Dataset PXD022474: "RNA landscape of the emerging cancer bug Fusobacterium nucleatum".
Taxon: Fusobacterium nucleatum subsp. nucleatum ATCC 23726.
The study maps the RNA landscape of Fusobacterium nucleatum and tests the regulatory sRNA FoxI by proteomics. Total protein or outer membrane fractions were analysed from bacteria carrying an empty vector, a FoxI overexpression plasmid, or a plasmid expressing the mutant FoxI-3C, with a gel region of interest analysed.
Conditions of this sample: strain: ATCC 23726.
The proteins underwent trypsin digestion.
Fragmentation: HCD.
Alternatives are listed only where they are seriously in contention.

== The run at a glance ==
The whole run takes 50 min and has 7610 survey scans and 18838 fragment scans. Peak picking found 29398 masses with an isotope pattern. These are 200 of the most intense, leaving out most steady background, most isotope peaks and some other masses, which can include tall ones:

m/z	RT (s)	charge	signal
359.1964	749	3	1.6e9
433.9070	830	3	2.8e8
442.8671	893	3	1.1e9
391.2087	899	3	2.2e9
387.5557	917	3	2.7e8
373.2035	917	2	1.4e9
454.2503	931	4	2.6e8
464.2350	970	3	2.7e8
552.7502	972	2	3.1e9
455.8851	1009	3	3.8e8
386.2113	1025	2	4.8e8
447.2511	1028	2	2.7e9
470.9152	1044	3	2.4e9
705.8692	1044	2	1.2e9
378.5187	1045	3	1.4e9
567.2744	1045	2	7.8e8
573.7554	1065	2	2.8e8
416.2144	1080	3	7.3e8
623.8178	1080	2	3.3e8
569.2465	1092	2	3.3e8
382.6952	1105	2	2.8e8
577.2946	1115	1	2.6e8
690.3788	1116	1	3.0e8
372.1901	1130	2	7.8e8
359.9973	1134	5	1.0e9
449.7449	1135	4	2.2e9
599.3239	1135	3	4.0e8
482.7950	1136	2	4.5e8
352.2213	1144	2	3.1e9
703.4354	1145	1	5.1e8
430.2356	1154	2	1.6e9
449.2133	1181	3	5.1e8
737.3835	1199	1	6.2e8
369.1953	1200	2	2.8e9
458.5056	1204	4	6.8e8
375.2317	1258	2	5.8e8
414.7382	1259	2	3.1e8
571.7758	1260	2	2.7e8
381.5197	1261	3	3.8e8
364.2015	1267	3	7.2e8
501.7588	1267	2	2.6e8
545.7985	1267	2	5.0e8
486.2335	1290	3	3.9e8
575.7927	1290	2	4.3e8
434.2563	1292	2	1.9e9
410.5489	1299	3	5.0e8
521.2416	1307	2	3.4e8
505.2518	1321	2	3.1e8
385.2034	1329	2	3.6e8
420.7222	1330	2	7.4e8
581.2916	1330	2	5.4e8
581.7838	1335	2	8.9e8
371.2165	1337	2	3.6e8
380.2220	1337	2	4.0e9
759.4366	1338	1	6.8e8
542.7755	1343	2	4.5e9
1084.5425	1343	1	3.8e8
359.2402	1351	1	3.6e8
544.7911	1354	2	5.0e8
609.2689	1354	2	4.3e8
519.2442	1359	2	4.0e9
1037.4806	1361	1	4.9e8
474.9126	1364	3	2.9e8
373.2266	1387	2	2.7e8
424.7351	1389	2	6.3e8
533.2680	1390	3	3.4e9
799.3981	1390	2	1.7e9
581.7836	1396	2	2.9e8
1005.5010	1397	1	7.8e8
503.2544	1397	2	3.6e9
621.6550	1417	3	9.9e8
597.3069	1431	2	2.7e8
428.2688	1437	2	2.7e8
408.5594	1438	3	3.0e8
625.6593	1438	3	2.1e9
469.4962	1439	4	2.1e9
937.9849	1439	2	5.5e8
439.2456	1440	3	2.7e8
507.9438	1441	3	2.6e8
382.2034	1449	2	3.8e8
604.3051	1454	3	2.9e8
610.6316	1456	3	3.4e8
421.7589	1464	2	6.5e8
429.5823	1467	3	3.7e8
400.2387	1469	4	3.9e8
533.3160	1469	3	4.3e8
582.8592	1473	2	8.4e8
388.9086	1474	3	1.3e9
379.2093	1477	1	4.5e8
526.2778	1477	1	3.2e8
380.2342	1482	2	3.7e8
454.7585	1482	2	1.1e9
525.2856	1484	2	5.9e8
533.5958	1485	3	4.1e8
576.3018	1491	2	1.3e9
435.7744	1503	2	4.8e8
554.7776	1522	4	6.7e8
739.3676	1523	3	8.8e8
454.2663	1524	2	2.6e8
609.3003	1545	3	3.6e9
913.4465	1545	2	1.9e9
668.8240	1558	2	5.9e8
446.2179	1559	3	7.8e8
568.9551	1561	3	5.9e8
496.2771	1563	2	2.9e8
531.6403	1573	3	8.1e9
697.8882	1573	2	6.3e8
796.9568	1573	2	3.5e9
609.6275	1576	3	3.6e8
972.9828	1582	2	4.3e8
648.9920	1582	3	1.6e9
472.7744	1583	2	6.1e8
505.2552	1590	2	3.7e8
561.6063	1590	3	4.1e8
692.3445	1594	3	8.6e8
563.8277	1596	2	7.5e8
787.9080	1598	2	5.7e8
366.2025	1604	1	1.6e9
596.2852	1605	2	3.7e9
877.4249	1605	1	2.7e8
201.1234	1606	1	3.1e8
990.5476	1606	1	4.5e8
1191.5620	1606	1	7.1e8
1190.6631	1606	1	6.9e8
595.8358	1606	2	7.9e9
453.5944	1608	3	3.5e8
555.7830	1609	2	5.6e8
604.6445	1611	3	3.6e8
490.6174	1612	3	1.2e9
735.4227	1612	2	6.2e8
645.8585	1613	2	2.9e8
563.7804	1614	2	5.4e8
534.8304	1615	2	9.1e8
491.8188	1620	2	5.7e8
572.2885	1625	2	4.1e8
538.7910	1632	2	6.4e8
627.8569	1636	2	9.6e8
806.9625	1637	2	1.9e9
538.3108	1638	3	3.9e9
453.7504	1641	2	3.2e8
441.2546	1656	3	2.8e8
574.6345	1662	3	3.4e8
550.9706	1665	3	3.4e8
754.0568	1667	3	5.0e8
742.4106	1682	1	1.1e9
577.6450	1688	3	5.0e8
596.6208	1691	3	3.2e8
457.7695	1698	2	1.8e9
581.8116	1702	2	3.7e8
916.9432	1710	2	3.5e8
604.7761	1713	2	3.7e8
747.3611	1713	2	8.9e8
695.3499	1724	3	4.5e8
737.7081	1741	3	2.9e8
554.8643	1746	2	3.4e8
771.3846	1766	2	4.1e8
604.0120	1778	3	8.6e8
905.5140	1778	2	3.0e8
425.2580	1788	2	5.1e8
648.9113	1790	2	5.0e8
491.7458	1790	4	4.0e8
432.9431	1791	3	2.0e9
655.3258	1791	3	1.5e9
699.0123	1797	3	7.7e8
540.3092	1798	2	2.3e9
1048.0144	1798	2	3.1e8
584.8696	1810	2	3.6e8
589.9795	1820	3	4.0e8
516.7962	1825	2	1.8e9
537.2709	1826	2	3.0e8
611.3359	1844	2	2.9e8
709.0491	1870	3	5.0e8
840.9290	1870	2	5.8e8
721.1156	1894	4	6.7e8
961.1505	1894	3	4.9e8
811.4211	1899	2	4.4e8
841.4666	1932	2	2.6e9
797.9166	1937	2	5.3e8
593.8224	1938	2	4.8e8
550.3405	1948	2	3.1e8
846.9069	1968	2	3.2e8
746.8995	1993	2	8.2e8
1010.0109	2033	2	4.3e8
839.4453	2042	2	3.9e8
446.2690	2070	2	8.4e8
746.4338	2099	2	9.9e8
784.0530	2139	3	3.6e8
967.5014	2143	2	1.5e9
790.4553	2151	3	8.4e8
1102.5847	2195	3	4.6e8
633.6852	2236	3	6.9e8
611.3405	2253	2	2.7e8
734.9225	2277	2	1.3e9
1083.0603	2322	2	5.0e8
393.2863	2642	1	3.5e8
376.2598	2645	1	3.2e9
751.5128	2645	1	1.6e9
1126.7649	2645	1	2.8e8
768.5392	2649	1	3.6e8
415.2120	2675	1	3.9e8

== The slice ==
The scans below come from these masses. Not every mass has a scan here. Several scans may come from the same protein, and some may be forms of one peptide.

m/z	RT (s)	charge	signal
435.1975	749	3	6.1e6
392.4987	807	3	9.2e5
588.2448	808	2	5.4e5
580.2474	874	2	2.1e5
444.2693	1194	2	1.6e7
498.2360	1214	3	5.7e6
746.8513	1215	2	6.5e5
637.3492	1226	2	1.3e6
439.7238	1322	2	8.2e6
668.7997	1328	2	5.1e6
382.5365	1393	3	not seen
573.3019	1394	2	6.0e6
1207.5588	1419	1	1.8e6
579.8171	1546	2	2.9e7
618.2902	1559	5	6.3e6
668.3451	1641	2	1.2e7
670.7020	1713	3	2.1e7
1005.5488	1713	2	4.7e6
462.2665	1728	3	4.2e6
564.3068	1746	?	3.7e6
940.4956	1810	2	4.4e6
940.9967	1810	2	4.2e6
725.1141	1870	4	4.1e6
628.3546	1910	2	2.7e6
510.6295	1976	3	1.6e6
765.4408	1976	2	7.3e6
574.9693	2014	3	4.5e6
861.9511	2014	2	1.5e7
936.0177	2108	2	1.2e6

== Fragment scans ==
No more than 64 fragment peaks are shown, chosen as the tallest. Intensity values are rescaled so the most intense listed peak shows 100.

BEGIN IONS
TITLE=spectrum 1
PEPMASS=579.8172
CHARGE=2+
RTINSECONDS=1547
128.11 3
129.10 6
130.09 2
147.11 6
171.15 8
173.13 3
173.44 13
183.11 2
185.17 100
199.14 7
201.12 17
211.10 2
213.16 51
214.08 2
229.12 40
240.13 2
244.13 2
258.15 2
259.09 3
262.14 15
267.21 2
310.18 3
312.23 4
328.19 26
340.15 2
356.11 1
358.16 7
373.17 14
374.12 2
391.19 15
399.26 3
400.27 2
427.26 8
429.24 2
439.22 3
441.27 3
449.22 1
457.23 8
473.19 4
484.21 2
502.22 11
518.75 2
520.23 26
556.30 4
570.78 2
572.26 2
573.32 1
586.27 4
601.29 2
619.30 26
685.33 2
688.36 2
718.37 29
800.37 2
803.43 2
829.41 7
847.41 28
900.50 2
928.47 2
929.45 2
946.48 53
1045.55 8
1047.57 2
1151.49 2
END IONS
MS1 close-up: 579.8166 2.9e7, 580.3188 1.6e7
Best hit: IVVEVVEEDK
Confidence: 99%
Marked peaks:
y(1)	147.11
y(2)	262.14
y(3)	391.19
y(4)	520.23
y(5)	619.30
y(6)	718.37
y(7)	847.41
y(8)	946.48
y(9)	1045.55
b(2)	213.16
b(3)	312.23
b(4)	441.27
y(1)-H2O	129.10
y(1)-NH3	130.09
y(2)-H2O	244.13
y(3)-H2O	373.17
y(4)-H2O	502.22
y(5)-H2O	601.29
y(7)-H2O	829.41
y(8)-H2O	928.47
y(8)-NH3	929.45
a(2)	185.17
int VV-CO	171.15
int VV	199.14
int VE-CO	201.12
int VE	229.12
int EE	259.09
int VVE-H2O	310.18
int VVE	328.19
int VEE-H2O	340.15
int EED-H2O	356.11
int VEE	358.16
int EED	374.12
int VVEV	427.26
int EVVE	457.23
int VEED	473.19

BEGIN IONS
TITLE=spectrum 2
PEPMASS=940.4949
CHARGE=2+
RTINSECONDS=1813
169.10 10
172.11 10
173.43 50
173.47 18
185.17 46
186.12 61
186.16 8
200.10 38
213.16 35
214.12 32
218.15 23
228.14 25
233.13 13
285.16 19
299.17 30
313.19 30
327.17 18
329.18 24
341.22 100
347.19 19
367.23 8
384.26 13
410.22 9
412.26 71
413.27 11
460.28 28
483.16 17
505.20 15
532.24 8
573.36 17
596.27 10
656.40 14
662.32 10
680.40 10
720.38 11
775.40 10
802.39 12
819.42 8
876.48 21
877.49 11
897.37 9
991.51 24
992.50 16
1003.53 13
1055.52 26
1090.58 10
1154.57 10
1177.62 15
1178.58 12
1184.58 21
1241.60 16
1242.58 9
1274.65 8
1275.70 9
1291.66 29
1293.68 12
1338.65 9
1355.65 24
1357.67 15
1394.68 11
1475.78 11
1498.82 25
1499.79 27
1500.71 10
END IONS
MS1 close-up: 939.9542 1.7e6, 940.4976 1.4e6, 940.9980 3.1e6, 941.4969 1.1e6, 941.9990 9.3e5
Best hit: IVQAINSVDGYM[Oxidation]IIEAK
Confidence: 99%
Marked peaks:
y(2)	218.15
y(3)	347.19
y(4)	460.28
y(5)	573.36
y(9)	1055.52
y(10)	1154.57
y(11)	1241.60
y(12)	1355.65
b(2)	213.16
b(3)	341.22
b(4)	412.26
y(3)-H2O	329.18
y(6)-CH4SO	656.40
y(8)-CH4SO	876.48
y(9)-CH4SO	991.51
y(10)-CH4SO	1090.58
y(11)-CH4SO	1177.62
y(12)-CH4SO	1291.66
y(12)-NH3	1338.65
y(14)-CH4SO	1475.78
a(2)	185.17
a(4)	384.26
int VQA	299.17
int QAI	313.19

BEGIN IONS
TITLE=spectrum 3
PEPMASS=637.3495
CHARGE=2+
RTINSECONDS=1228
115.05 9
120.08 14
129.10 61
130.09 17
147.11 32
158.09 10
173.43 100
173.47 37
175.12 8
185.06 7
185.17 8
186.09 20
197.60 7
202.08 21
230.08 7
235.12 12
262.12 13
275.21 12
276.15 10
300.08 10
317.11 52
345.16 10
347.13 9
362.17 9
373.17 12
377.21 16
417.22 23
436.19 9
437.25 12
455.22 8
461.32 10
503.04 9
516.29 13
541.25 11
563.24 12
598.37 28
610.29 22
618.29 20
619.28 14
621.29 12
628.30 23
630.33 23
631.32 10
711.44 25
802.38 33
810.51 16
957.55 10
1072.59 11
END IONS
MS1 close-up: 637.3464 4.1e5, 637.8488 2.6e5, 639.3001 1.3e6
Best hit: SNDFVIHSVKK
Confidence: 99%
Marked peaks:
y(1)	147.11
y(2)	275.21
y(5)	598.37
y(7)	810.51
y(9)	1072.59
b(2)	202.08
b(3)	317.11
b(5)	563.24
y(1)-H2O	129.10
y(1)-NH3	130.09
b(2)-NH3	185.06
b(3)-NH3	300.08
int DFV	362.17
int VIHS	437.25
immonium F	120.08

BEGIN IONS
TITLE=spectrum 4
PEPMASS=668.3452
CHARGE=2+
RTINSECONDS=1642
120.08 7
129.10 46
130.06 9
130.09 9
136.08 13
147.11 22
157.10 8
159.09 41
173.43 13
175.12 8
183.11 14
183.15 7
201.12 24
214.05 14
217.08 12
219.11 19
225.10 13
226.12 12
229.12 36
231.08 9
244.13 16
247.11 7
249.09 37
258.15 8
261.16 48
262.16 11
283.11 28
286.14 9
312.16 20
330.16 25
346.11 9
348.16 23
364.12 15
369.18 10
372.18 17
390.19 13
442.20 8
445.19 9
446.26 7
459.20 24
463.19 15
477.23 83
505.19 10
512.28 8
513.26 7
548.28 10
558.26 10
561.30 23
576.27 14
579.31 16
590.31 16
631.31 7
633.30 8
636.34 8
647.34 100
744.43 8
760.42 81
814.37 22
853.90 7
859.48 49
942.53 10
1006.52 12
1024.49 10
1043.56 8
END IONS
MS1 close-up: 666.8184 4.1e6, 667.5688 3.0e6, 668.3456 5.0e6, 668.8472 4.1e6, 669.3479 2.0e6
Best hit: LDTM[Oxidation]VLGISENK
Confidence: 99%
Marked peaks:
y(1)	147.11
y(2)	261.16
y(3)	390.19
y(4)	477.23
y(5)	590.31
y(6)	647.34
y(7)	760.42
y(8)	859.48
y(9)	1006.52
b(2)	229.12
b(3)	330.16
b(5)	576.27
y(1)-H2O	129.10
y(1)-NH3	130.09
y(2)-NH3	244.13
y(3)-H2O	372.18
y(9)-CH4SO	942.53
y(10)-CH4SO	1043.56
b(3)-H2O	312.16
b(4)-H2O	459.20
b(5)-H2O	558.26
a(2)	201.12
a(5)	548.28
prec-CH4SO++	636.34
int DT	217.08
int M[Oxidation]V-CO	219.11
int TM[Oxidation]-H2O	231.08
int M[Oxidation]V	247.11
int TM[Oxidation]	249.09
int TM[Oxidation]V	348.16
int DTM[Oxidation]	364.12
int DTM[Oxidation]V	463.19

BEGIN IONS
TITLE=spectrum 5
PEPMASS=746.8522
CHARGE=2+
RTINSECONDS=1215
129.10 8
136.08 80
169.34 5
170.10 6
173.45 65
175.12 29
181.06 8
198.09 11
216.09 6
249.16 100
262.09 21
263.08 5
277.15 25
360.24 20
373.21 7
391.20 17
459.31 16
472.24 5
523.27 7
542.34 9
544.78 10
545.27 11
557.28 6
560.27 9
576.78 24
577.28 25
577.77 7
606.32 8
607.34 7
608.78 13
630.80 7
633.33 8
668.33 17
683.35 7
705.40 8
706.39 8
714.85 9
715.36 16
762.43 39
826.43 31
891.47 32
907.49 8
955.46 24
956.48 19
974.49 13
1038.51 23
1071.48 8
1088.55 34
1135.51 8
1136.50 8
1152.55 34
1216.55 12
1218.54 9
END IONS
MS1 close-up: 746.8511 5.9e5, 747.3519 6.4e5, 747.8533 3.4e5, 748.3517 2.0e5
Best hit: YINM[Oxidation]EGYM[Oxidation]VGKR
Confidence: 99%
Marked peaks:
y(1)	175.12
y(3)	360.24
y(4)	459.31
y(7)	826.43
y(8)	955.46
y(10)	1216.55
y(10)++	608.78
b(2)	277.15
b(3)	391.20
y(5)-CH4SO	542.34
y(6)-CH4SO	705.40
y(7)-CH4SO	762.43
y(8)-CH4SO	891.47
y(10)-CH4SO	1152.55
y(10)-CH4SO++	576.78
a(2)	249.16
immonium Y	136.08
y(10)-CH4SO++ 13C	577.28

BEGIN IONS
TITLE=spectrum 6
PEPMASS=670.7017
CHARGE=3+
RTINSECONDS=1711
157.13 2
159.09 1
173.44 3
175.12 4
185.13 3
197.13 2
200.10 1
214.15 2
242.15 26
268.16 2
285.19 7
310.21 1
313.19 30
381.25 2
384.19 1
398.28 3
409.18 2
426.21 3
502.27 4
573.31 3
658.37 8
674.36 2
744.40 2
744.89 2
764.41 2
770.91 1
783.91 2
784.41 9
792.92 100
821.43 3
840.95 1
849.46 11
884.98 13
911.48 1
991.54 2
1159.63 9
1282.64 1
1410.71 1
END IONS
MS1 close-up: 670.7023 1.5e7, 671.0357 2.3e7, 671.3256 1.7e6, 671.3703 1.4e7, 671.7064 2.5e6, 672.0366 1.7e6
Best hit: GAIAIPGDRPAGIFTAGAAQR
Confidence: 99%
Marked peaks:
y(1)	175.12
y(5)	502.27
y(6)	573.31
y(7)	674.36
y(8)	821.43
y(10)	991.54
y(12)	1159.63
y(13)++	658.37
y(15)++	744.40
y(16)++	792.92
y(17)++	849.46
y(18)++	884.98
b(3)	242.15
b(4)	313.19
y(16)-H2O++	783.91
y(16)-NH3++	784.41
y(17)-NH3++	840.95
a(3)	214.15
a(4)	285.19
int AI-CO	157.13
int AI	185.13
int AQ	200.10
int IPG	268.16
int PGDR	426.21

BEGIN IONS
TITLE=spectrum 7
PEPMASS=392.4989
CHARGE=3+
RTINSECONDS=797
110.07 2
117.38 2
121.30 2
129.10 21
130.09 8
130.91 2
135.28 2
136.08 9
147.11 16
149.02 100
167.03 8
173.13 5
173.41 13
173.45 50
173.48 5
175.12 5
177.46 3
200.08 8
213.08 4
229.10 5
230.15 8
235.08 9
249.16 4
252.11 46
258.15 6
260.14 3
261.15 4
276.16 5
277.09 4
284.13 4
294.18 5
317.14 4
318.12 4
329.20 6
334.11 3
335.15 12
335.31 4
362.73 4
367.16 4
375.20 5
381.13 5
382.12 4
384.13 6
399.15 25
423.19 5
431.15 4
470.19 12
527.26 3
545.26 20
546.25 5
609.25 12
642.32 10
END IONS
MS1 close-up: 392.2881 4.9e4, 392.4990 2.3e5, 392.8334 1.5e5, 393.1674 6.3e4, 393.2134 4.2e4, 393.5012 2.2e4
Best hit: NHM[Oxidation]APGEM[Oxidation]EK
Confidence: 99%
Marked peaks:
y(1)	147.11
y(2)	276.16
y(3)	423.19
y(5)	609.25
b(2)	252.11
b(3)	399.15
b(3)++	200.08
b(4)	470.19
y(1)-H2O	129.10
y(1)-NH3	130.09
y(2)-H2O	258.15
y(5)-CH4SO	545.26
y(6)-CH4SO	642.32
b(2)-NH3	235.08
b(3)-CH4SO	335.15
b(3)-H2O	381.13
b(3)-NH3	382.12
int GEM[Oxidation]	334.11
immonium H	110.07

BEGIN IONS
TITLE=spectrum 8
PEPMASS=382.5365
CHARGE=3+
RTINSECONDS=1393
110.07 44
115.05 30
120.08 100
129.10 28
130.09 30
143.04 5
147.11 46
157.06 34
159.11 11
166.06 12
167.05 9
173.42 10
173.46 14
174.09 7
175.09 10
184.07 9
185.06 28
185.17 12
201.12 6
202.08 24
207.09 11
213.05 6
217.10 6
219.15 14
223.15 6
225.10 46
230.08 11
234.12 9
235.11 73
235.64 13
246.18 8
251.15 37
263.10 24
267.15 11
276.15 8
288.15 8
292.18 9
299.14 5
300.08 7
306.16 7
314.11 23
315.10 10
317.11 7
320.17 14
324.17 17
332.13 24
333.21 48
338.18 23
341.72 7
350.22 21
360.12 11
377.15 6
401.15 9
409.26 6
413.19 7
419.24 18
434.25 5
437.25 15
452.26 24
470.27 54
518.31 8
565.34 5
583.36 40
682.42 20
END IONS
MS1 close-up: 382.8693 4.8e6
Relative to scan 3, this peptide measures about 128.10 Da lighter. Shared peaks include scan 3's b(2), b(3) and y(1). Shifted by that mass: that scan's y(5) to 470.27 (y(4) here), y(7) to 682.42 (y(6) here).
Best hit: SNDFVIHSVK
Confidence: 99%
Marked peaks:
y(1)	147.11
y(2)	246.18
y(3)	333.21
y(4)	470.27
y(4)++	235.64
y(5)	583.36
y(5)++	292.18
y(6)	682.42
y(6)++	341.72
b(2)	202.08
b(3)	317.11
y(1)-H2O	129.10
y(1)-NH3	130.09
y(4)-H2O	452.26
b(2)-H2O	184.07
b(2)-NH3	185.06
b(3)-NH3	300.08
a(2)	174.09
int HS-H2O	207.09
int IH-CO	223.15
int HS	225.10
int ND	230.08
int DF-CO	235.11
int IH	251.15
int DF	263.10
int HSV-H2O	306.16
int IHS-H2O	320.17
int HSV	324.17
int IHS	338.18
int VIH	350.22
int NDF	377.15
int VIHS	437.25
immonium H	110.07
immonium F	120.08

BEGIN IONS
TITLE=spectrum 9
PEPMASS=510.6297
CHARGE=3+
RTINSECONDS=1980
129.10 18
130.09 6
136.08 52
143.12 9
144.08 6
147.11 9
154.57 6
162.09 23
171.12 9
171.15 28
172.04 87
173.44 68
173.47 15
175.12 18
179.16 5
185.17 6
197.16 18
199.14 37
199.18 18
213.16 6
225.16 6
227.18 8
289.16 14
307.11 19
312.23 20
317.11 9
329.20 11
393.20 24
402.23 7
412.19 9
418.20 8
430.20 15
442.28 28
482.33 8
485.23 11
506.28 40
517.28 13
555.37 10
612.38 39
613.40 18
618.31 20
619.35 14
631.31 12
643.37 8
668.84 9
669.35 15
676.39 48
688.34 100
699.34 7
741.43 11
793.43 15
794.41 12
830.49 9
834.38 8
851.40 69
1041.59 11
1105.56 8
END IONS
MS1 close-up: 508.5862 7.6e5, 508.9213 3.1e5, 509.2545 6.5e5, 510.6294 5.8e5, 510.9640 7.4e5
Best hit: VVILGSGDIGLIM[Oxidation]AR
Confidence: 99%
Marked peaks:
y(1)	175.12
y(3)	393.20
y(4)	506.28
y(5)	619.35
y(6)	676.39
y(11)	1105.56
b(2)	199.14
b(3)	312.23
b(5)	482.33
y(4)-CH4SO	442.28
y(6)-CH4SO	612.38
a(2)	171.15
int GSGD	317.11

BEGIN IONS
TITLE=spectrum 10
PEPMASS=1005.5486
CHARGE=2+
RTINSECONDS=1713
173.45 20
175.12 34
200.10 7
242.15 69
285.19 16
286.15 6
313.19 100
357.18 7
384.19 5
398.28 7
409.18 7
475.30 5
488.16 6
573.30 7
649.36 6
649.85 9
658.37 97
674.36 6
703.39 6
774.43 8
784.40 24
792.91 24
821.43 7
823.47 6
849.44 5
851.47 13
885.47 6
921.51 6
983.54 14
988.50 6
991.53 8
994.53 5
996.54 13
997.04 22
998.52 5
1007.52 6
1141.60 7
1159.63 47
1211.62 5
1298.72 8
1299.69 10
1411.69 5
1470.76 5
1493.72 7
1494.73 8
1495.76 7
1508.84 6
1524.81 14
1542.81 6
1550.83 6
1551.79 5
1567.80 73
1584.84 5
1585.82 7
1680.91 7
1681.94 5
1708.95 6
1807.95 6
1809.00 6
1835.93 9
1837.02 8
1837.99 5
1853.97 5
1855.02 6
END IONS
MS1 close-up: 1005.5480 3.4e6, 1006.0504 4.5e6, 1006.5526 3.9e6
The same neutral mass as scan 6, at another charge and at about the same time. Shared peaks include that scan's y(6), y(7), y(8), y(10), y(12), y(13)++, y(16)++ and y(17)++.
Best hit: GAIAIPGDRPAGIFTAGAAQR
Confidence: 99%
Marked peaks:
y(1)	175.12
y(6)	573.30
y(7)	674.36
y(8)	821.43
y(10)	991.53
y(12)	1159.63
y(13)++	658.37
y(16)	1584.84
y(16)++	792.91
y(17)++	849.44
b(3)	242.15
b(4)	313.19
b(9)	851.47
b(16)	1508.84
y(2)-NH3	286.15
y(3)-NH3	357.18
y(12)-H2O	1141.60
y(13)-NH3	1298.72
y(13)-H2O++	649.36
y(13)-NH3++	649.85
y(15)-NH3	1470.76
y(16)-NH3	1567.80
y(16)-NH3++	784.40
y(17)-NH3	1680.91
b(17)-H2O++	774.43
a(4)	285.19
prec-H2O++	996.54
prec-NH3++	997.04
int AQ	200.10

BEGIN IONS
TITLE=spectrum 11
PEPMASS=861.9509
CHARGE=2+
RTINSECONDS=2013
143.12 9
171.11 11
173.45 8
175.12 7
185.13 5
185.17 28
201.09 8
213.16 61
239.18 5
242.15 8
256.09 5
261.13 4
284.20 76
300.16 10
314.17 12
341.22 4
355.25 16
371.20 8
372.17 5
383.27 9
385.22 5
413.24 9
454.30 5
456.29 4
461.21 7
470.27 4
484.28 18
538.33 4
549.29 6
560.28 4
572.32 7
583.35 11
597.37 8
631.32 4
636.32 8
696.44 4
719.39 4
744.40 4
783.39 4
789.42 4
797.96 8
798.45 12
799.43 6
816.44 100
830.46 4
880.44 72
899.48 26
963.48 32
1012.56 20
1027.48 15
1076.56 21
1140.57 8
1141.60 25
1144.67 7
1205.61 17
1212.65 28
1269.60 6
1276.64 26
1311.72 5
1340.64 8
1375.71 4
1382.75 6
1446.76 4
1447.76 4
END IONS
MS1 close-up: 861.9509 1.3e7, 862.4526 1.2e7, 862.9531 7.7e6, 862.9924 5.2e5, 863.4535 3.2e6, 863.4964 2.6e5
Best hit: VLAVAELM[Oxidation]PFSGGLM[Oxidation]R
Confidence: 99%
Marked peaks:
y(1)	175.12
y(5)	549.29
y(6)	636.32
y(7)	783.39
y(8)	880.44
y(9)	1027.48
y(10)	1140.57
y(11)	1269.60
y(12)	1340.64
b(2)	213.16
b(3)	284.20
b(4)	383.27
b(5)	454.30
b(6)	583.35
b(7)	696.44
y(6)-CH4SO	572.32
y(7)-CH4SO	719.39
y(8)-CH4SO	816.44
y(9)-CH4SO	963.48
y(10)-CH4SO	1076.56
y(11)-CH4SO	1205.61
y(12)-CH4SO	1276.64
y(13)-CH4SO	1375.71
y(14)-CH4SO	1446.76
a(2)	185.17
int AVA	242.15
int VAE	300.16
int AEL	314.17
int AVAE	371.20
int VAEL	413.24
int AELM[Oxidation]	461.21
y(14)-CH4SO 13C	1447.76

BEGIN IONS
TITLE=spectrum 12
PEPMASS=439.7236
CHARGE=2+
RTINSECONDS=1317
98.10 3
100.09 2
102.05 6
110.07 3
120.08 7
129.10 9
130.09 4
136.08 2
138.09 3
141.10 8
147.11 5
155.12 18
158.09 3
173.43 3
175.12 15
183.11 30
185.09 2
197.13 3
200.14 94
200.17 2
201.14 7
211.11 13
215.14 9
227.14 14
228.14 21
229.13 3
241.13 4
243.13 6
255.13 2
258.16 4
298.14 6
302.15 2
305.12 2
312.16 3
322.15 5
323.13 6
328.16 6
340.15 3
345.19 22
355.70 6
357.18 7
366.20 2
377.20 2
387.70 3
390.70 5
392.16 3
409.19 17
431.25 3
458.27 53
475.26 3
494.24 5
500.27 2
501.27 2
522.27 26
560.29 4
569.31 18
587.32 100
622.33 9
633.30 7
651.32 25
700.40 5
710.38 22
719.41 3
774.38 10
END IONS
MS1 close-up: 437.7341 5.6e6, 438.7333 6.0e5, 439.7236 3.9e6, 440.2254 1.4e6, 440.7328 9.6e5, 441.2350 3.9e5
Best hit: NLELSM[Oxidation]R
Confidence: 99%
Marked peaks:
y(1)	175.12
y(3)	409.19
y(4)	522.27
y(5)	651.32
b(2)	228.14
b(3)	357.18
y(1)-NH3	158.09
y(2)-CH4SO	258.16
y(3)-CH4SO	345.19
y(3)-NH3	392.16
y(4)-CH4SO	458.27
y(5)-CH4SO	587.32
y(5)-H2O	633.30
y(6)-CH4SO	700.40
b(2)-NH3	211.11
b(3)-NH3	340.15
a(2)	200.14
immonium E	102.05

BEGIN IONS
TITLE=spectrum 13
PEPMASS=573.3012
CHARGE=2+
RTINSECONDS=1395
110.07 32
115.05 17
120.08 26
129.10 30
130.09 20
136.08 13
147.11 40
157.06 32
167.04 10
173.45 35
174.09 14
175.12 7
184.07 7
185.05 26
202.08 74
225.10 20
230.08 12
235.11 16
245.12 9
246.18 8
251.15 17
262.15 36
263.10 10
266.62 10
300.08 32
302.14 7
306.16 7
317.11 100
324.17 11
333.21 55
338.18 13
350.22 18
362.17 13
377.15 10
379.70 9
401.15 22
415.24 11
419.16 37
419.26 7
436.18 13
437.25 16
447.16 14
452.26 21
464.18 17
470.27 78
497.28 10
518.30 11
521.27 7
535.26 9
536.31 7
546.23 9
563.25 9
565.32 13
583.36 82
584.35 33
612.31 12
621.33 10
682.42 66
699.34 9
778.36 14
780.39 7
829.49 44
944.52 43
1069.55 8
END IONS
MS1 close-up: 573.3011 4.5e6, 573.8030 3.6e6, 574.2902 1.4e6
Same neutral mass as scan 8, in a different charge state and at about the same time. Recurring here: that scan's b(2), b(3), y(1), y(2), y(3), y(4), y(5) and y(6).
Best hit: SNDFVIHSVK
Confidence: 99%
Marked peaks:
y(1)	147.11
y(2)	246.18
y(3)	333.21
y(4)	470.27
y(5)	583.36
y(6)	682.42
y(7)	829.49
y(8)	944.52
b(2)	202.08
b(3)	317.11
b(4)	464.18
b(5)	563.25
y(1)-H2O	129.10
y(1)-NH3	130.09
y(4)-H2O	452.26
y(9)-NH3++	521.27
b(2)-H2O	184.07
b(2)-NH3	185.05
b(3)-NH3	300.08
b(4)-NH3	447.16
a(2)	174.09
a(4)	436.18
int HS	225.10
int ND	230.08
int DF-CO	235.11
int IH	251.15
int DF	263.10
int HSV-H2O	306.16
int HSV	324.17
int IHS	338.18
int VIH	350.22
int DFV	362.17
int VIHS	437.25
immonium H	110.07
immonium F	120.08

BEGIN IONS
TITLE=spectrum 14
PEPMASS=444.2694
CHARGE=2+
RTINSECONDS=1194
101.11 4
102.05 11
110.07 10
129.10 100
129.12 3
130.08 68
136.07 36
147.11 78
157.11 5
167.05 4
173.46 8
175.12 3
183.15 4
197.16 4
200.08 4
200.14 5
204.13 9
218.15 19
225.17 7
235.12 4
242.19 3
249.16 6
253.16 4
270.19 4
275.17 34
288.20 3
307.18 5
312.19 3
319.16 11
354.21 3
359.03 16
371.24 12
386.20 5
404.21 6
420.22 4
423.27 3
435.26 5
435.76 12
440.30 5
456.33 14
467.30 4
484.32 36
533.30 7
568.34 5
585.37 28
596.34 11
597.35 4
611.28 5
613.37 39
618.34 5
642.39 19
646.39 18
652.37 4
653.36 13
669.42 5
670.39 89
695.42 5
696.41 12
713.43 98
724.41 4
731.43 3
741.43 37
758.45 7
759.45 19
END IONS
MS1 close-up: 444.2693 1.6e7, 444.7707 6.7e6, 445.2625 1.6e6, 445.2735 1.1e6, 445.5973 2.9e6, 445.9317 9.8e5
Best hit: RLTLEGAK
Confidence: 99%
Marked peaks:
y(1)	147.11
y(2)	218.15
y(3)	275.17
y(4)	404.21
y(6)	618.34
y(7)	731.43
b(2)	270.19
b(3)	371.24
b(4)	484.32
b(5)	613.37
b(5)++	307.18
b(6)	670.39
b(7)	741.43
y(1)-H2O	129.10
y(1)-NH3	130.08
y(2)-H2O	200.14
y(4)-H2O	386.20
y(7)-H2O	713.43
b(2)-NH3	253.16
b(3)-NH3	354.21
b(4)-NH3	467.30
b(5)-NH3	596.34
b(6)-H2O	652.37
b(6)-NH3	653.36
b(7)-NH3	724.41
a(4)	456.33
a(5)	585.37
a(6)	642.39
prec-H2O++	435.26
prec-NH3++	435.76
immonium K	101.11
immonium E	102.05

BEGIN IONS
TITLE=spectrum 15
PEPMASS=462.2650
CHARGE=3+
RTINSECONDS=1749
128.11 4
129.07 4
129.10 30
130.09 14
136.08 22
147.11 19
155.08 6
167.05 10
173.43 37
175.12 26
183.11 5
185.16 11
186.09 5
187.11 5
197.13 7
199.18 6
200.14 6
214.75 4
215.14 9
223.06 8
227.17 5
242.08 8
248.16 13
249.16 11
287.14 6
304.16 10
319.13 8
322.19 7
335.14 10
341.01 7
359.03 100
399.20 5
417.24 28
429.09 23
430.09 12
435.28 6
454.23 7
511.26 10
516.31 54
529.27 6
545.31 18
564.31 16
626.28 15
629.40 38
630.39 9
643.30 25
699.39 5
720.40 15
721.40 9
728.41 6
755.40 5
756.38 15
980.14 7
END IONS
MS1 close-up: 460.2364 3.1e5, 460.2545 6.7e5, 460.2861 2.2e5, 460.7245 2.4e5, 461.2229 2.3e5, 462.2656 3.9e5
Best hit: KN[Deamidated]GIDNILVIER
Confidence: 95%
Marked peaks:
y(1)	175.12
y(2)	304.16
y(3)	417.24
y(4)	516.31
y(5)	629.40
b(5)	529.27
b(6)	643.30
b(7)	756.38
y(2)-NH3	287.14
b(6)-NH3	626.28

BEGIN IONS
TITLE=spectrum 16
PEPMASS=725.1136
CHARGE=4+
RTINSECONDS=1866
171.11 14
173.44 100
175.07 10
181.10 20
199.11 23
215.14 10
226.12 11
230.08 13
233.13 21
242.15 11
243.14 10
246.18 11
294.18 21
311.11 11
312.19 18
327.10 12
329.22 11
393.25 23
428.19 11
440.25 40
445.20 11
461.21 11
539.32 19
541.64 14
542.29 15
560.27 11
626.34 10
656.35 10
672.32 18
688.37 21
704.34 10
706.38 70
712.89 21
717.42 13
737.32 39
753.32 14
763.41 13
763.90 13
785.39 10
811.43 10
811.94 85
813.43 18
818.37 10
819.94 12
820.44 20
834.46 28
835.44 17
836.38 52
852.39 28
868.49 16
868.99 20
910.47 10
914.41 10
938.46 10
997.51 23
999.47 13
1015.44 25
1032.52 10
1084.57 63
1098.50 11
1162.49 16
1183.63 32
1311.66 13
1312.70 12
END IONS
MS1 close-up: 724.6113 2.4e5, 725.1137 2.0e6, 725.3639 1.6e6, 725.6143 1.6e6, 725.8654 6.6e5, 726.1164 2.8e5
Best hit: not identified

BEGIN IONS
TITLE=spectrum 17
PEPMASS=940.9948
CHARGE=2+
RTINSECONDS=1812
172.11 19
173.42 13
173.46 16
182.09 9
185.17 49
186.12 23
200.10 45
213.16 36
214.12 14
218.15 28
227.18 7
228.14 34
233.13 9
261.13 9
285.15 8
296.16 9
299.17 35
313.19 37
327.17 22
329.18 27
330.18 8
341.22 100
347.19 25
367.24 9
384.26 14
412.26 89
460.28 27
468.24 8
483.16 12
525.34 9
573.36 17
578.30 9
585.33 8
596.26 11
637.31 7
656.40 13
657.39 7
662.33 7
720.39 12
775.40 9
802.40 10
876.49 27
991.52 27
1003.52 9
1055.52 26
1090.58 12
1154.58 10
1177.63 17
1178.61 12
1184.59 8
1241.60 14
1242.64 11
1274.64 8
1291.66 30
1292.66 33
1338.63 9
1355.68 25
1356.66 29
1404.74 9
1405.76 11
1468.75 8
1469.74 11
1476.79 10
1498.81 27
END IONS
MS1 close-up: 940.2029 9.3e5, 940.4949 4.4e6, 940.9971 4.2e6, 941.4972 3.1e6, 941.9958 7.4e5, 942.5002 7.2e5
Best hit: IVQAINSVDGYM[Oxidation]IIEAK isolated at M+1
Confidence: 98%
Marked peaks:
y(2)	218.15
y(3)	347.19
y(4)	460.28
y(5)	573.36
y(6)	720.39
y(9)	1055.52
y(10)	1154.58
y(11)	1241.60
y(13)	1468.75
b(2)	213.16
b(3)	341.22
b(4)	412.26
b(5)	525.34
y(3)-H2O	329.18
y(6)-CH4SO	656.40
y(8)-CH4SO	876.49
y(9)-CH4SO	991.52
y(10)-CH4SO	1090.58
y(12)-CH4SO	1291.66
y(12)-NH3	1338.63
y(13)-CH4SO	1404.74
a(2)	185.17
a(4)	384.26
int VQA	299.17
int QAI	313.19
int DGYM[Oxidation]	483.16
y(12)-CH4SO 13C	1292.66
y(13) 13C	1469.74

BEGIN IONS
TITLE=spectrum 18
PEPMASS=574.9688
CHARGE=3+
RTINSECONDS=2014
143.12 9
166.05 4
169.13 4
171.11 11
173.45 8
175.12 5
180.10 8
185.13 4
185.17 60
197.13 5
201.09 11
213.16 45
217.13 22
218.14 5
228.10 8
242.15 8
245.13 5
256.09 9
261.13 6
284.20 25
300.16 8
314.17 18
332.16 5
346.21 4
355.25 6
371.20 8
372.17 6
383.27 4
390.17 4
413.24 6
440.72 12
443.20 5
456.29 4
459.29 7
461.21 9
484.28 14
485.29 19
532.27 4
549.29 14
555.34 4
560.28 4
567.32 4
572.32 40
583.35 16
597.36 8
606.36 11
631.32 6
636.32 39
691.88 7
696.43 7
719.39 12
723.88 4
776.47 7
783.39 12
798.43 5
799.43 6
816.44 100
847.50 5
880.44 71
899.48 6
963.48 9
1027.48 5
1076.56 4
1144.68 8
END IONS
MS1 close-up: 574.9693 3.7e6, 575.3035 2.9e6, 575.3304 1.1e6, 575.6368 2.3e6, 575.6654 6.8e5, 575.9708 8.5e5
Same neutral mass as scan 11, at another charge and at about the same time. Recurring here: scan 11's b(6), b(7), y(1), y(5), y(6), y(7), y(8) and y(9).
Best hit: VLAVAELM[Oxidation]PFSGGLM[Oxidation]R
Confidence: 99%
Marked peaks:
y(1)	175.12
y(5)	549.29
y(6)	636.32
y(7)	783.39
y(8)	880.44
y(8)++	440.72
y(9)	1027.48
b(2)	213.16
b(3)	284.20
b(4)	383.27
b(6)	583.35
b(7)	696.43
y(5)-CH4SO	485.29
y(6)-CH4SO	572.32
y(7)-CH4SO	719.39
y(8)-CH4SO	816.44
y(9)-CH4SO	963.48
y(10)-CH4SO	1076.56
a(2)	185.17
int AVA	242.15
int VAE	300.16
int AEL	314.17
int PFS	332.16
int AVAE	371.20
int ELM[Oxidation]	390.17
int VAEL	413.24
int AELM[Oxidation]	461.21

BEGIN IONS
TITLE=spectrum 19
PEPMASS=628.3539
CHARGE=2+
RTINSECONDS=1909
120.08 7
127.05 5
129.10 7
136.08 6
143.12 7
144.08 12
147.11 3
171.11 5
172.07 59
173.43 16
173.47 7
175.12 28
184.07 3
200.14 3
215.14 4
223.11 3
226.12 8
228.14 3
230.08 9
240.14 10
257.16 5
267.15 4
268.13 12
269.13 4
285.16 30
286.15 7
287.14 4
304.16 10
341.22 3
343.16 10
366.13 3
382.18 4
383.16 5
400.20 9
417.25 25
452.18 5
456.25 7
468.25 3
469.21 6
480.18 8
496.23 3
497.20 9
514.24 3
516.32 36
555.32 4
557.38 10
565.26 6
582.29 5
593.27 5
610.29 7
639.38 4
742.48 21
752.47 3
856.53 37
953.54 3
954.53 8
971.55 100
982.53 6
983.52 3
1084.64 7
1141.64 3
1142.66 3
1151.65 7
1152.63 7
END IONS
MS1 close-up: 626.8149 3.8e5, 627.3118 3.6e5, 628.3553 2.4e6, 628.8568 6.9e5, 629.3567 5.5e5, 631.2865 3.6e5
Compared with scan 15, the neutral mass is about 129.08 Da lighter. Recurring here: scan 15's y(1), y(2), y(3) and y(4).
Best hit: NGIDNILVIER
Confidence: 99%
Marked peaks:
y(1)	175.12
y(2)	304.16
y(3)	417.25
y(4)	516.32
y(6)	742.48
y(7)	856.53
y(8)	971.55
y(9)	1084.64
b(2)	172.07
b(3)	285.16
y(2)-H2O	286.15
y(2)-NH3	287.14
y(8)-H2O	953.54
y(8)-NH3	954.53
b(3)-H2O	267.15
b(3)-NH3	268.13
b(5)-NH3	497.20
a(2)	144.08
a(3)	257.16
int GI-CO	143.12
int GI	171.11
int NI-CO	200.14
int NI	228.14
int DN	230.08
int IDN	343.16
int IDNI	456.25

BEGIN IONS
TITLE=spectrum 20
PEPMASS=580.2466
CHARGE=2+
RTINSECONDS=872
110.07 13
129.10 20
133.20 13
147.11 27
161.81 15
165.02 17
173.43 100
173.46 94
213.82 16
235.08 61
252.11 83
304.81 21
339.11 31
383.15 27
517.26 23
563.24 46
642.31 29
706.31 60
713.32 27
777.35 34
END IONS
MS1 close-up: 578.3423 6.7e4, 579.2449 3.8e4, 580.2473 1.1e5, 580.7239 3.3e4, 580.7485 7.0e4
Relative to scan 7, this peptide measures about 16.00 Da lighter. Shared peaks include scan 7's b(2) and y(1). Shifted by that mass: scan 7's b(3) to 383.15.
Best hit: NHMAPGEM[Oxidation]EK
Confidence: 90%
Marked peaks:
y(1)	147.11
y(6)	706.31
y(7)	777.35
b(2)	252.11
b(3)	383.15
y(1)-H2O	129.10
y(6)-CH4SO	642.31
b(2)-NH3	235.08
immonium H	110.07

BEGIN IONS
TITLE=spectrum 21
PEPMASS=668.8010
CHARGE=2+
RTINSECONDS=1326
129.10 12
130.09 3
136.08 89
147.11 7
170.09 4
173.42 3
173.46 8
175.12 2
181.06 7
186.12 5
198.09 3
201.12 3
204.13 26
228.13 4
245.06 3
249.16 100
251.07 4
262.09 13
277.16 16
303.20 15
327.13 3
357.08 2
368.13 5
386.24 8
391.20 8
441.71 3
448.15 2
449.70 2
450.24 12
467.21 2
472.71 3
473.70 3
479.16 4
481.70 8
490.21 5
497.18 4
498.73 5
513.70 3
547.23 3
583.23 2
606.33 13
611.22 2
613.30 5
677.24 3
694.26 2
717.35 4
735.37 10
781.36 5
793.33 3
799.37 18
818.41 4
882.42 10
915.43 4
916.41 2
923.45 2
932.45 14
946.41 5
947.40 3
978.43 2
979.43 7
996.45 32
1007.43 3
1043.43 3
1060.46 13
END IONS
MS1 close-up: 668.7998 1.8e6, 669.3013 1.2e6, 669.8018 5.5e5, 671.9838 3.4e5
Relative to scan 5, the neutral mass is about 156.10 Da lighter. Shared peaks include scan 5's b(2) and b(3). Shifted by that mass: scan 5's y(3) to 204.13 (y(2) here), y(4) to 303.20 (y(3) here), y(8) to 799.37 (y(7) here), y(10) to 1060.46 (y(9) here).
Best hit: YINM[Oxidation]EGYM[Oxidation]VGK
Confidence: 99%
Marked peaks:
y(1)	147.11
y(2)	204.13
y(3)	303.20
y(4)	450.24
y(5)	613.30
y(7)	799.37
y(8)	946.41
y(8)++	473.70
y(9)	1060.46
b(2)	277.16
b(3)	391.20
y(1)-H2O	129.10
y(1)-NH3	130.09
y(2)-H2O	186.12
y(4)-CH4SO	386.24
y(6)-CH4SO	606.33
y(7)-CH4SO	735.37
y(7)-H2O	781.36
y(8)-CH4SO++	441.71
y(9)-CH4SO	996.45
y(9)-NH3	1043.43
a(2)	249.16
int IN	228.13
int NM[Oxidation]	262.09
int NM[Oxidation]EG	448.15
immonium Y	136.08

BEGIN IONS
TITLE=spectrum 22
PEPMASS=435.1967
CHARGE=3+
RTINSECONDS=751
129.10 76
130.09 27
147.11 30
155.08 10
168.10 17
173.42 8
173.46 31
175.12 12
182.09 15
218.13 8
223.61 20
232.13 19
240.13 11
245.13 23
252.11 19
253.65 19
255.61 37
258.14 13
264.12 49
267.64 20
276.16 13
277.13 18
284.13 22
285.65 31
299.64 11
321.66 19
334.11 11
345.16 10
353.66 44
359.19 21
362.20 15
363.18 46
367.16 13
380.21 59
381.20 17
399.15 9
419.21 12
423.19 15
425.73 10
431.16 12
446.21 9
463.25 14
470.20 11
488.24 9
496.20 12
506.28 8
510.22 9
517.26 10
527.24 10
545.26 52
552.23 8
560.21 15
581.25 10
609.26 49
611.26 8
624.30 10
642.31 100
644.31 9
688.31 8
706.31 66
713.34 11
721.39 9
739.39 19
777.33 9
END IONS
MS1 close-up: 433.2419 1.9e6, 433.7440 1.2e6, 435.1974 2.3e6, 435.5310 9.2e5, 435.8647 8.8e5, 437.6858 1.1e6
Compared with scan 7, this peptide measures about 128.09 Da heavier. Shared peaks include scan 7's y(1), y(2), y(3) and y(5). Shifted by that mass, divided by the ion's charge: scan 7's b(2) to 380.21 (b(3) here), b(3) to 527.24 (b(4) here), b(3)++ to 264.12 (b(4)++ here).
Best hit: KNHM[Oxidation]APGEM[Oxidation]EK
Confidence: 99%
Marked peaks:
y(1)	147.11
y(2)	276.16
y(3)	423.19
y(4)	552.23
y(5)	609.26
y(6)	706.31
y(6)++	353.66
b(3)	380.21
b(4)	527.24
b(4)++	264.12
b(5)++	299.64
y(1)-H2O	129.10
y(1)-NH3	130.09
y(2)-H2O	258.14
y(3)-CH4SO	359.19
y(4)-CH4SO	488.24
y(5)-CH4SO	545.26
y(6)-CH4SO	642.31
y(6)-H2O	688.31
y(6)-CH4SO++	321.66
y(7)-CH4SO	713.34
b(3)-H2O	362.20
b(3)-NH3	363.18
b(3)-NH3++	182.09
b(4)-CH4SO	463.25
b(4)-NH3++	255.61
b(5)-NH3	581.25
int PGE	284.13
int PGEM[Oxidation]	431.16
int PGEM[Oxidation]E	560.21

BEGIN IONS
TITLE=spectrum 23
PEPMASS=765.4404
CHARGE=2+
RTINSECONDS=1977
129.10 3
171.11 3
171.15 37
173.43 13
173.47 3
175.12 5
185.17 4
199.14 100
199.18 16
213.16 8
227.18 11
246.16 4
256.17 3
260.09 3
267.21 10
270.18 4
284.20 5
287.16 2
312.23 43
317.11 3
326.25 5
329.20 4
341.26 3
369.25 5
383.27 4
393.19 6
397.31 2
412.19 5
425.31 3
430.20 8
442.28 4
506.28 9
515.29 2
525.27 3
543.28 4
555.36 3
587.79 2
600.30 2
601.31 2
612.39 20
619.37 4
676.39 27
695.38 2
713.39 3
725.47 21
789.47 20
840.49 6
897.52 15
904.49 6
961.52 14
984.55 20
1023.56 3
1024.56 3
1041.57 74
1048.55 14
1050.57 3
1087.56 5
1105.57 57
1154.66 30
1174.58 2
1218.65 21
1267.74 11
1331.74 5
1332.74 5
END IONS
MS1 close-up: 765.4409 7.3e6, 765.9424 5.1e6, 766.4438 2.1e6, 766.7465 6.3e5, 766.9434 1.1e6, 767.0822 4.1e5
The same neutral mass as scan 9, in a different charge state and at about the same time. Shared peaks include that scan's b(2), b(3), y(1), y(3), y(4), y(6) and y(11).
Best hit: VVILGSGDIGLIM[Oxidation]AR
Confidence: 99%
Marked peaks:
y(1)	175.12
y(2)	246.16
y(3)	393.19
y(4)	506.28
y(5)	619.37
y(6)	676.39
y(7)	789.47
y(8)	904.49
y(9)	961.52
y(10)	1048.55
y(11)	1105.57
y(12)	1218.65
y(13)	1331.74
b(2)	199.14
b(3)	312.23
b(4)	425.31
y(3)-CH4SO	329.20
y(4)-CH4SO	442.28
y(6)-CH4SO	612.39
y(7)-CH4SO	725.47
y(9)-CH4SO	897.52
y(10)-CH4SO	984.55
y(11)-CH4SO	1041.57
y(11)-H2O	1087.56
y(12)-CH4SO	1154.66
y(12)-NH3++	601.31
y(13)-CH4SO	1267.74
a(2)	171.15
int LG	171.11
int VI-CO	185.17
int IL-CO	199.18
int VI	213.16
int IL	227.18
int SGD	260.09
int ILG	284.20
int GSGD	317.11
int VIL	326.25
int VILG	383.27
y(13) 13C	1332.74

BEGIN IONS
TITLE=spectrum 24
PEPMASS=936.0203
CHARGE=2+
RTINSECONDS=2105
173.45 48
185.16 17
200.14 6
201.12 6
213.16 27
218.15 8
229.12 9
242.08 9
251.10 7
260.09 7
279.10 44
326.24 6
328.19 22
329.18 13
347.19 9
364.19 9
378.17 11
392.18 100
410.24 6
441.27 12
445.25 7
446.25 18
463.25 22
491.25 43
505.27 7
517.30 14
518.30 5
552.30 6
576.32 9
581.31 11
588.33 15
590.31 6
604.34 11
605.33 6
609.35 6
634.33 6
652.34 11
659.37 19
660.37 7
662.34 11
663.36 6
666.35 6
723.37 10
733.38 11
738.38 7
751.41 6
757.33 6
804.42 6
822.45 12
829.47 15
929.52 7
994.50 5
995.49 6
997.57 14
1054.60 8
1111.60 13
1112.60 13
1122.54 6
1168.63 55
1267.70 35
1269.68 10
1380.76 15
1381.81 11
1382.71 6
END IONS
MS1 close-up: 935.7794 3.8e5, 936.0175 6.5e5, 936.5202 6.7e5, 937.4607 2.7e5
Best hit: YDLVIVGGGPAGLAAAVEAK
Confidence: 99%
Marked peaks:
y(2)	218.15
y(3)	347.19
y(5)	517.30
y(6)	588.33
y(7)	659.37
y(9)	829.47
y(11)	997.57
y(12)	1054.60
y(13)	1111.60
y(14)	1168.63
y(15)	1267.70
y(16)	1380.76
b(2)	279.10
b(3)	392.18
b(4)	491.25
b(5)	604.34
y(2)-H2O	200.14
y(2)-NH3	201.12
y(3)-H2O	329.18
a(2)	251.10
a(3)	364.19
a(4)	463.25
int LV-CO	185.16
int LV	213.16
int DL	229.12
int LVI	326.24
int DLV	328.19
int DLVI	441.27
y(13) 13C	1112.60

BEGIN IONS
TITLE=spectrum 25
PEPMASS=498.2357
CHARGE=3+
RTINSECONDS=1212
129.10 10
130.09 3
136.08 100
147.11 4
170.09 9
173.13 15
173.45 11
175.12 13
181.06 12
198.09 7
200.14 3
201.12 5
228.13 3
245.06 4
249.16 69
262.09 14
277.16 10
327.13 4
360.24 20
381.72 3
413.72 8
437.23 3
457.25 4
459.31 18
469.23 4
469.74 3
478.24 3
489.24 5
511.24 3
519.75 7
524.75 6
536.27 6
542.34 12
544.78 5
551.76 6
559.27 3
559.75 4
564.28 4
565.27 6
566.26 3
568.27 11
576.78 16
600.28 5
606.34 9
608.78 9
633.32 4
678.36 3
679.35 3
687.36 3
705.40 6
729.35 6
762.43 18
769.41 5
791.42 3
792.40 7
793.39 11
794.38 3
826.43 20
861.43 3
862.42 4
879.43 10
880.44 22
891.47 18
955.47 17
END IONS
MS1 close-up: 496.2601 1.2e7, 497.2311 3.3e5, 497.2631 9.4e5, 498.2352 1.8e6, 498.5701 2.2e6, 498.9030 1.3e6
The same neutral mass as scan 5, at another charge and at about the same time. Recurring here: scan 5's b(2), y(1), y(3), y(4), y(7), y(8) and y(10)++.
Best hit: YINM[Oxidation]EGYM[Oxidation]VGKR
Confidence: 99%
Marked peaks:
y(1)	175.12
y(3)	360.24
y(4)	459.31
y(5)	606.34
y(6)	769.41
y(7)	826.43
y(7)++	413.72
y(8)	955.47
y(8)++	478.24
y(9)++	551.76
y(10)++	608.78
b(2)	277.16
y(5)-CH4SO	542.34
y(7)-CH4SO	762.43
y(7)-CH4SO++	381.72
y(8)-CH4SO	891.47
y(8)-H2O++	469.23
y(9)-CH4SO++	519.75
y(10)-CH4SO++	576.78
a(2)	249.16
int IN-CO	200.14
int IN	228.13
int NM[Oxidation]	262.09
immonium Y	136.08

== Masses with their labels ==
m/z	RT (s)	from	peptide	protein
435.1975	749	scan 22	KNHM[Oxidation]APGEM[Oxidation]EK	Pyridine nucleotide-disulfide oxidoreductase (D5RC45)
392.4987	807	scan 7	NHM[Oxidation]APGEM[Oxidation]EK	Pyridine nucleotide-disulfide oxidoreductase (D5RC45)
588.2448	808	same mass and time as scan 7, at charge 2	NHM[Oxidation]APGEM[Oxidation]EK	Pyridine nucleotide-disulfide oxidoreductase (D5RC45)
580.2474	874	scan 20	NHMAPGEM[Oxidation]EK	Pyridine nucleotide-disulfide oxidoreductase (D5RC45)
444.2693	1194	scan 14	RLTLEGAK	Pyridine nucleotide-disulfide oxidoreductase (D5RC45)
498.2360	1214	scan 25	YINM[Oxidation]EGYM[Oxidation]VGKR	Pyridine nucleotide-disulfide oxidoreductase (D5RC45)
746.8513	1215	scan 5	YINM[Oxidation]EGYM[Oxidation]VGKR	Pyridine nucleotide-disulfide oxidoreductase (D5RC45)
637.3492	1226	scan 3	SNDFVIHSVKK	Pyridine nucleotide-disulfide oxidoreductase (D5RC45)
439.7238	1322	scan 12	NLELSM[Oxidation]R	Pyridine nucleotide-disulfide oxidoreductase (D5RC45)
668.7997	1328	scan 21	YINM[Oxidation]EGYM[Oxidation]VGK	Pyridine nucleotide-disulfide oxidoreductase (D5RC45)
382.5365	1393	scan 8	SNDFVIHSVK	Pyridine nucleotide-disulfide oxidoreductase (D5RC45)
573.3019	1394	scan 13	SNDFVIHSVK	Pyridine nucleotide-disulfide oxidoreductase (D5RC45)
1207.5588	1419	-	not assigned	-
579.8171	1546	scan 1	IVVEVVEEDK	Pyridine nucleotide-disulfide oxidoreductase (D5RC45)
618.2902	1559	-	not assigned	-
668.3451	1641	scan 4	LDTM[Oxidation]VLGISENK	Pyridine nucleotide-disulfide oxidoreductase (D5RC45)
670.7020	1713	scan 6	GAIAIPGDRPAGIFTAGAAQR	Pyridine nucleotide-disulfide oxidoreductase (D5RC45)
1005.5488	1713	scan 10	GAIAIPGDRPAGIFTAGAAQR	Pyridine nucleotide-disulfide oxidoreductase (D5RC45)
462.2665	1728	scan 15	KN[Deamidated]GIDNILVIER	Pyridine nucleotide-disulfide oxidoreductase (D5RC45)
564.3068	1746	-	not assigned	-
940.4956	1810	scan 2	IVQAINSVDGYM[Oxidation]IIEAK	Pyridine nucleotide-disulfide oxidoreductase (D5RC45)
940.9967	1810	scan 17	IVQAINSVDGYM[Oxidation]IIEAK isolated at M+1	Pyridine nucleotide-disulfide oxidoreductase (D5RC45)
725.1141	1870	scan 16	not assigned	-
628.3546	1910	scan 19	NGIDNILVIER	Pyridine nucleotide-disulfide oxidoreductase (D5RC45)
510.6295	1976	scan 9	VVILGSGDIGLIM[Oxidation]AR	Pyridine nucleotide-disulfide oxidoreductase (D5RC45)
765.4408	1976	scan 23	VVILGSGDIGLIM[Oxidation]AR	Pyridine nucleotide-disulfide oxidoreductase (D5RC45)
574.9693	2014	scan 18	VLAVAELM[Oxidation]PFSGGLM[Oxidation]R	Pyridine nucleotide-disulfide oxidoreductase (D5RC45)
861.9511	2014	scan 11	VLAVAELM[Oxidation]PFSGGLM[Oxidation]R	Pyridine nucleotide-disulfide oxidoreductase (D5RC45)
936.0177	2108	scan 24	YDLVIVGGGPAGLAAAVEAK	Pyridine nucleotide-disulfide oxidoreductase (D5RC45)

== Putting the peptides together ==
- Scans 1, 2, 3, 4, 5, 6, 7, 8, 9, 10, 11, 12, 13, 14, 15, 17, 18, 19, 20, 21, 22, 23, 24 and 25: 17 peptides of Pyridine nucleotide-disulfide oxidoreductase (HMPREF0397_0780, D5RC45). These scans cover residues 5-36, 83-111, 125-196, 356-362, 376-396 and 412-421 of its 421 residues.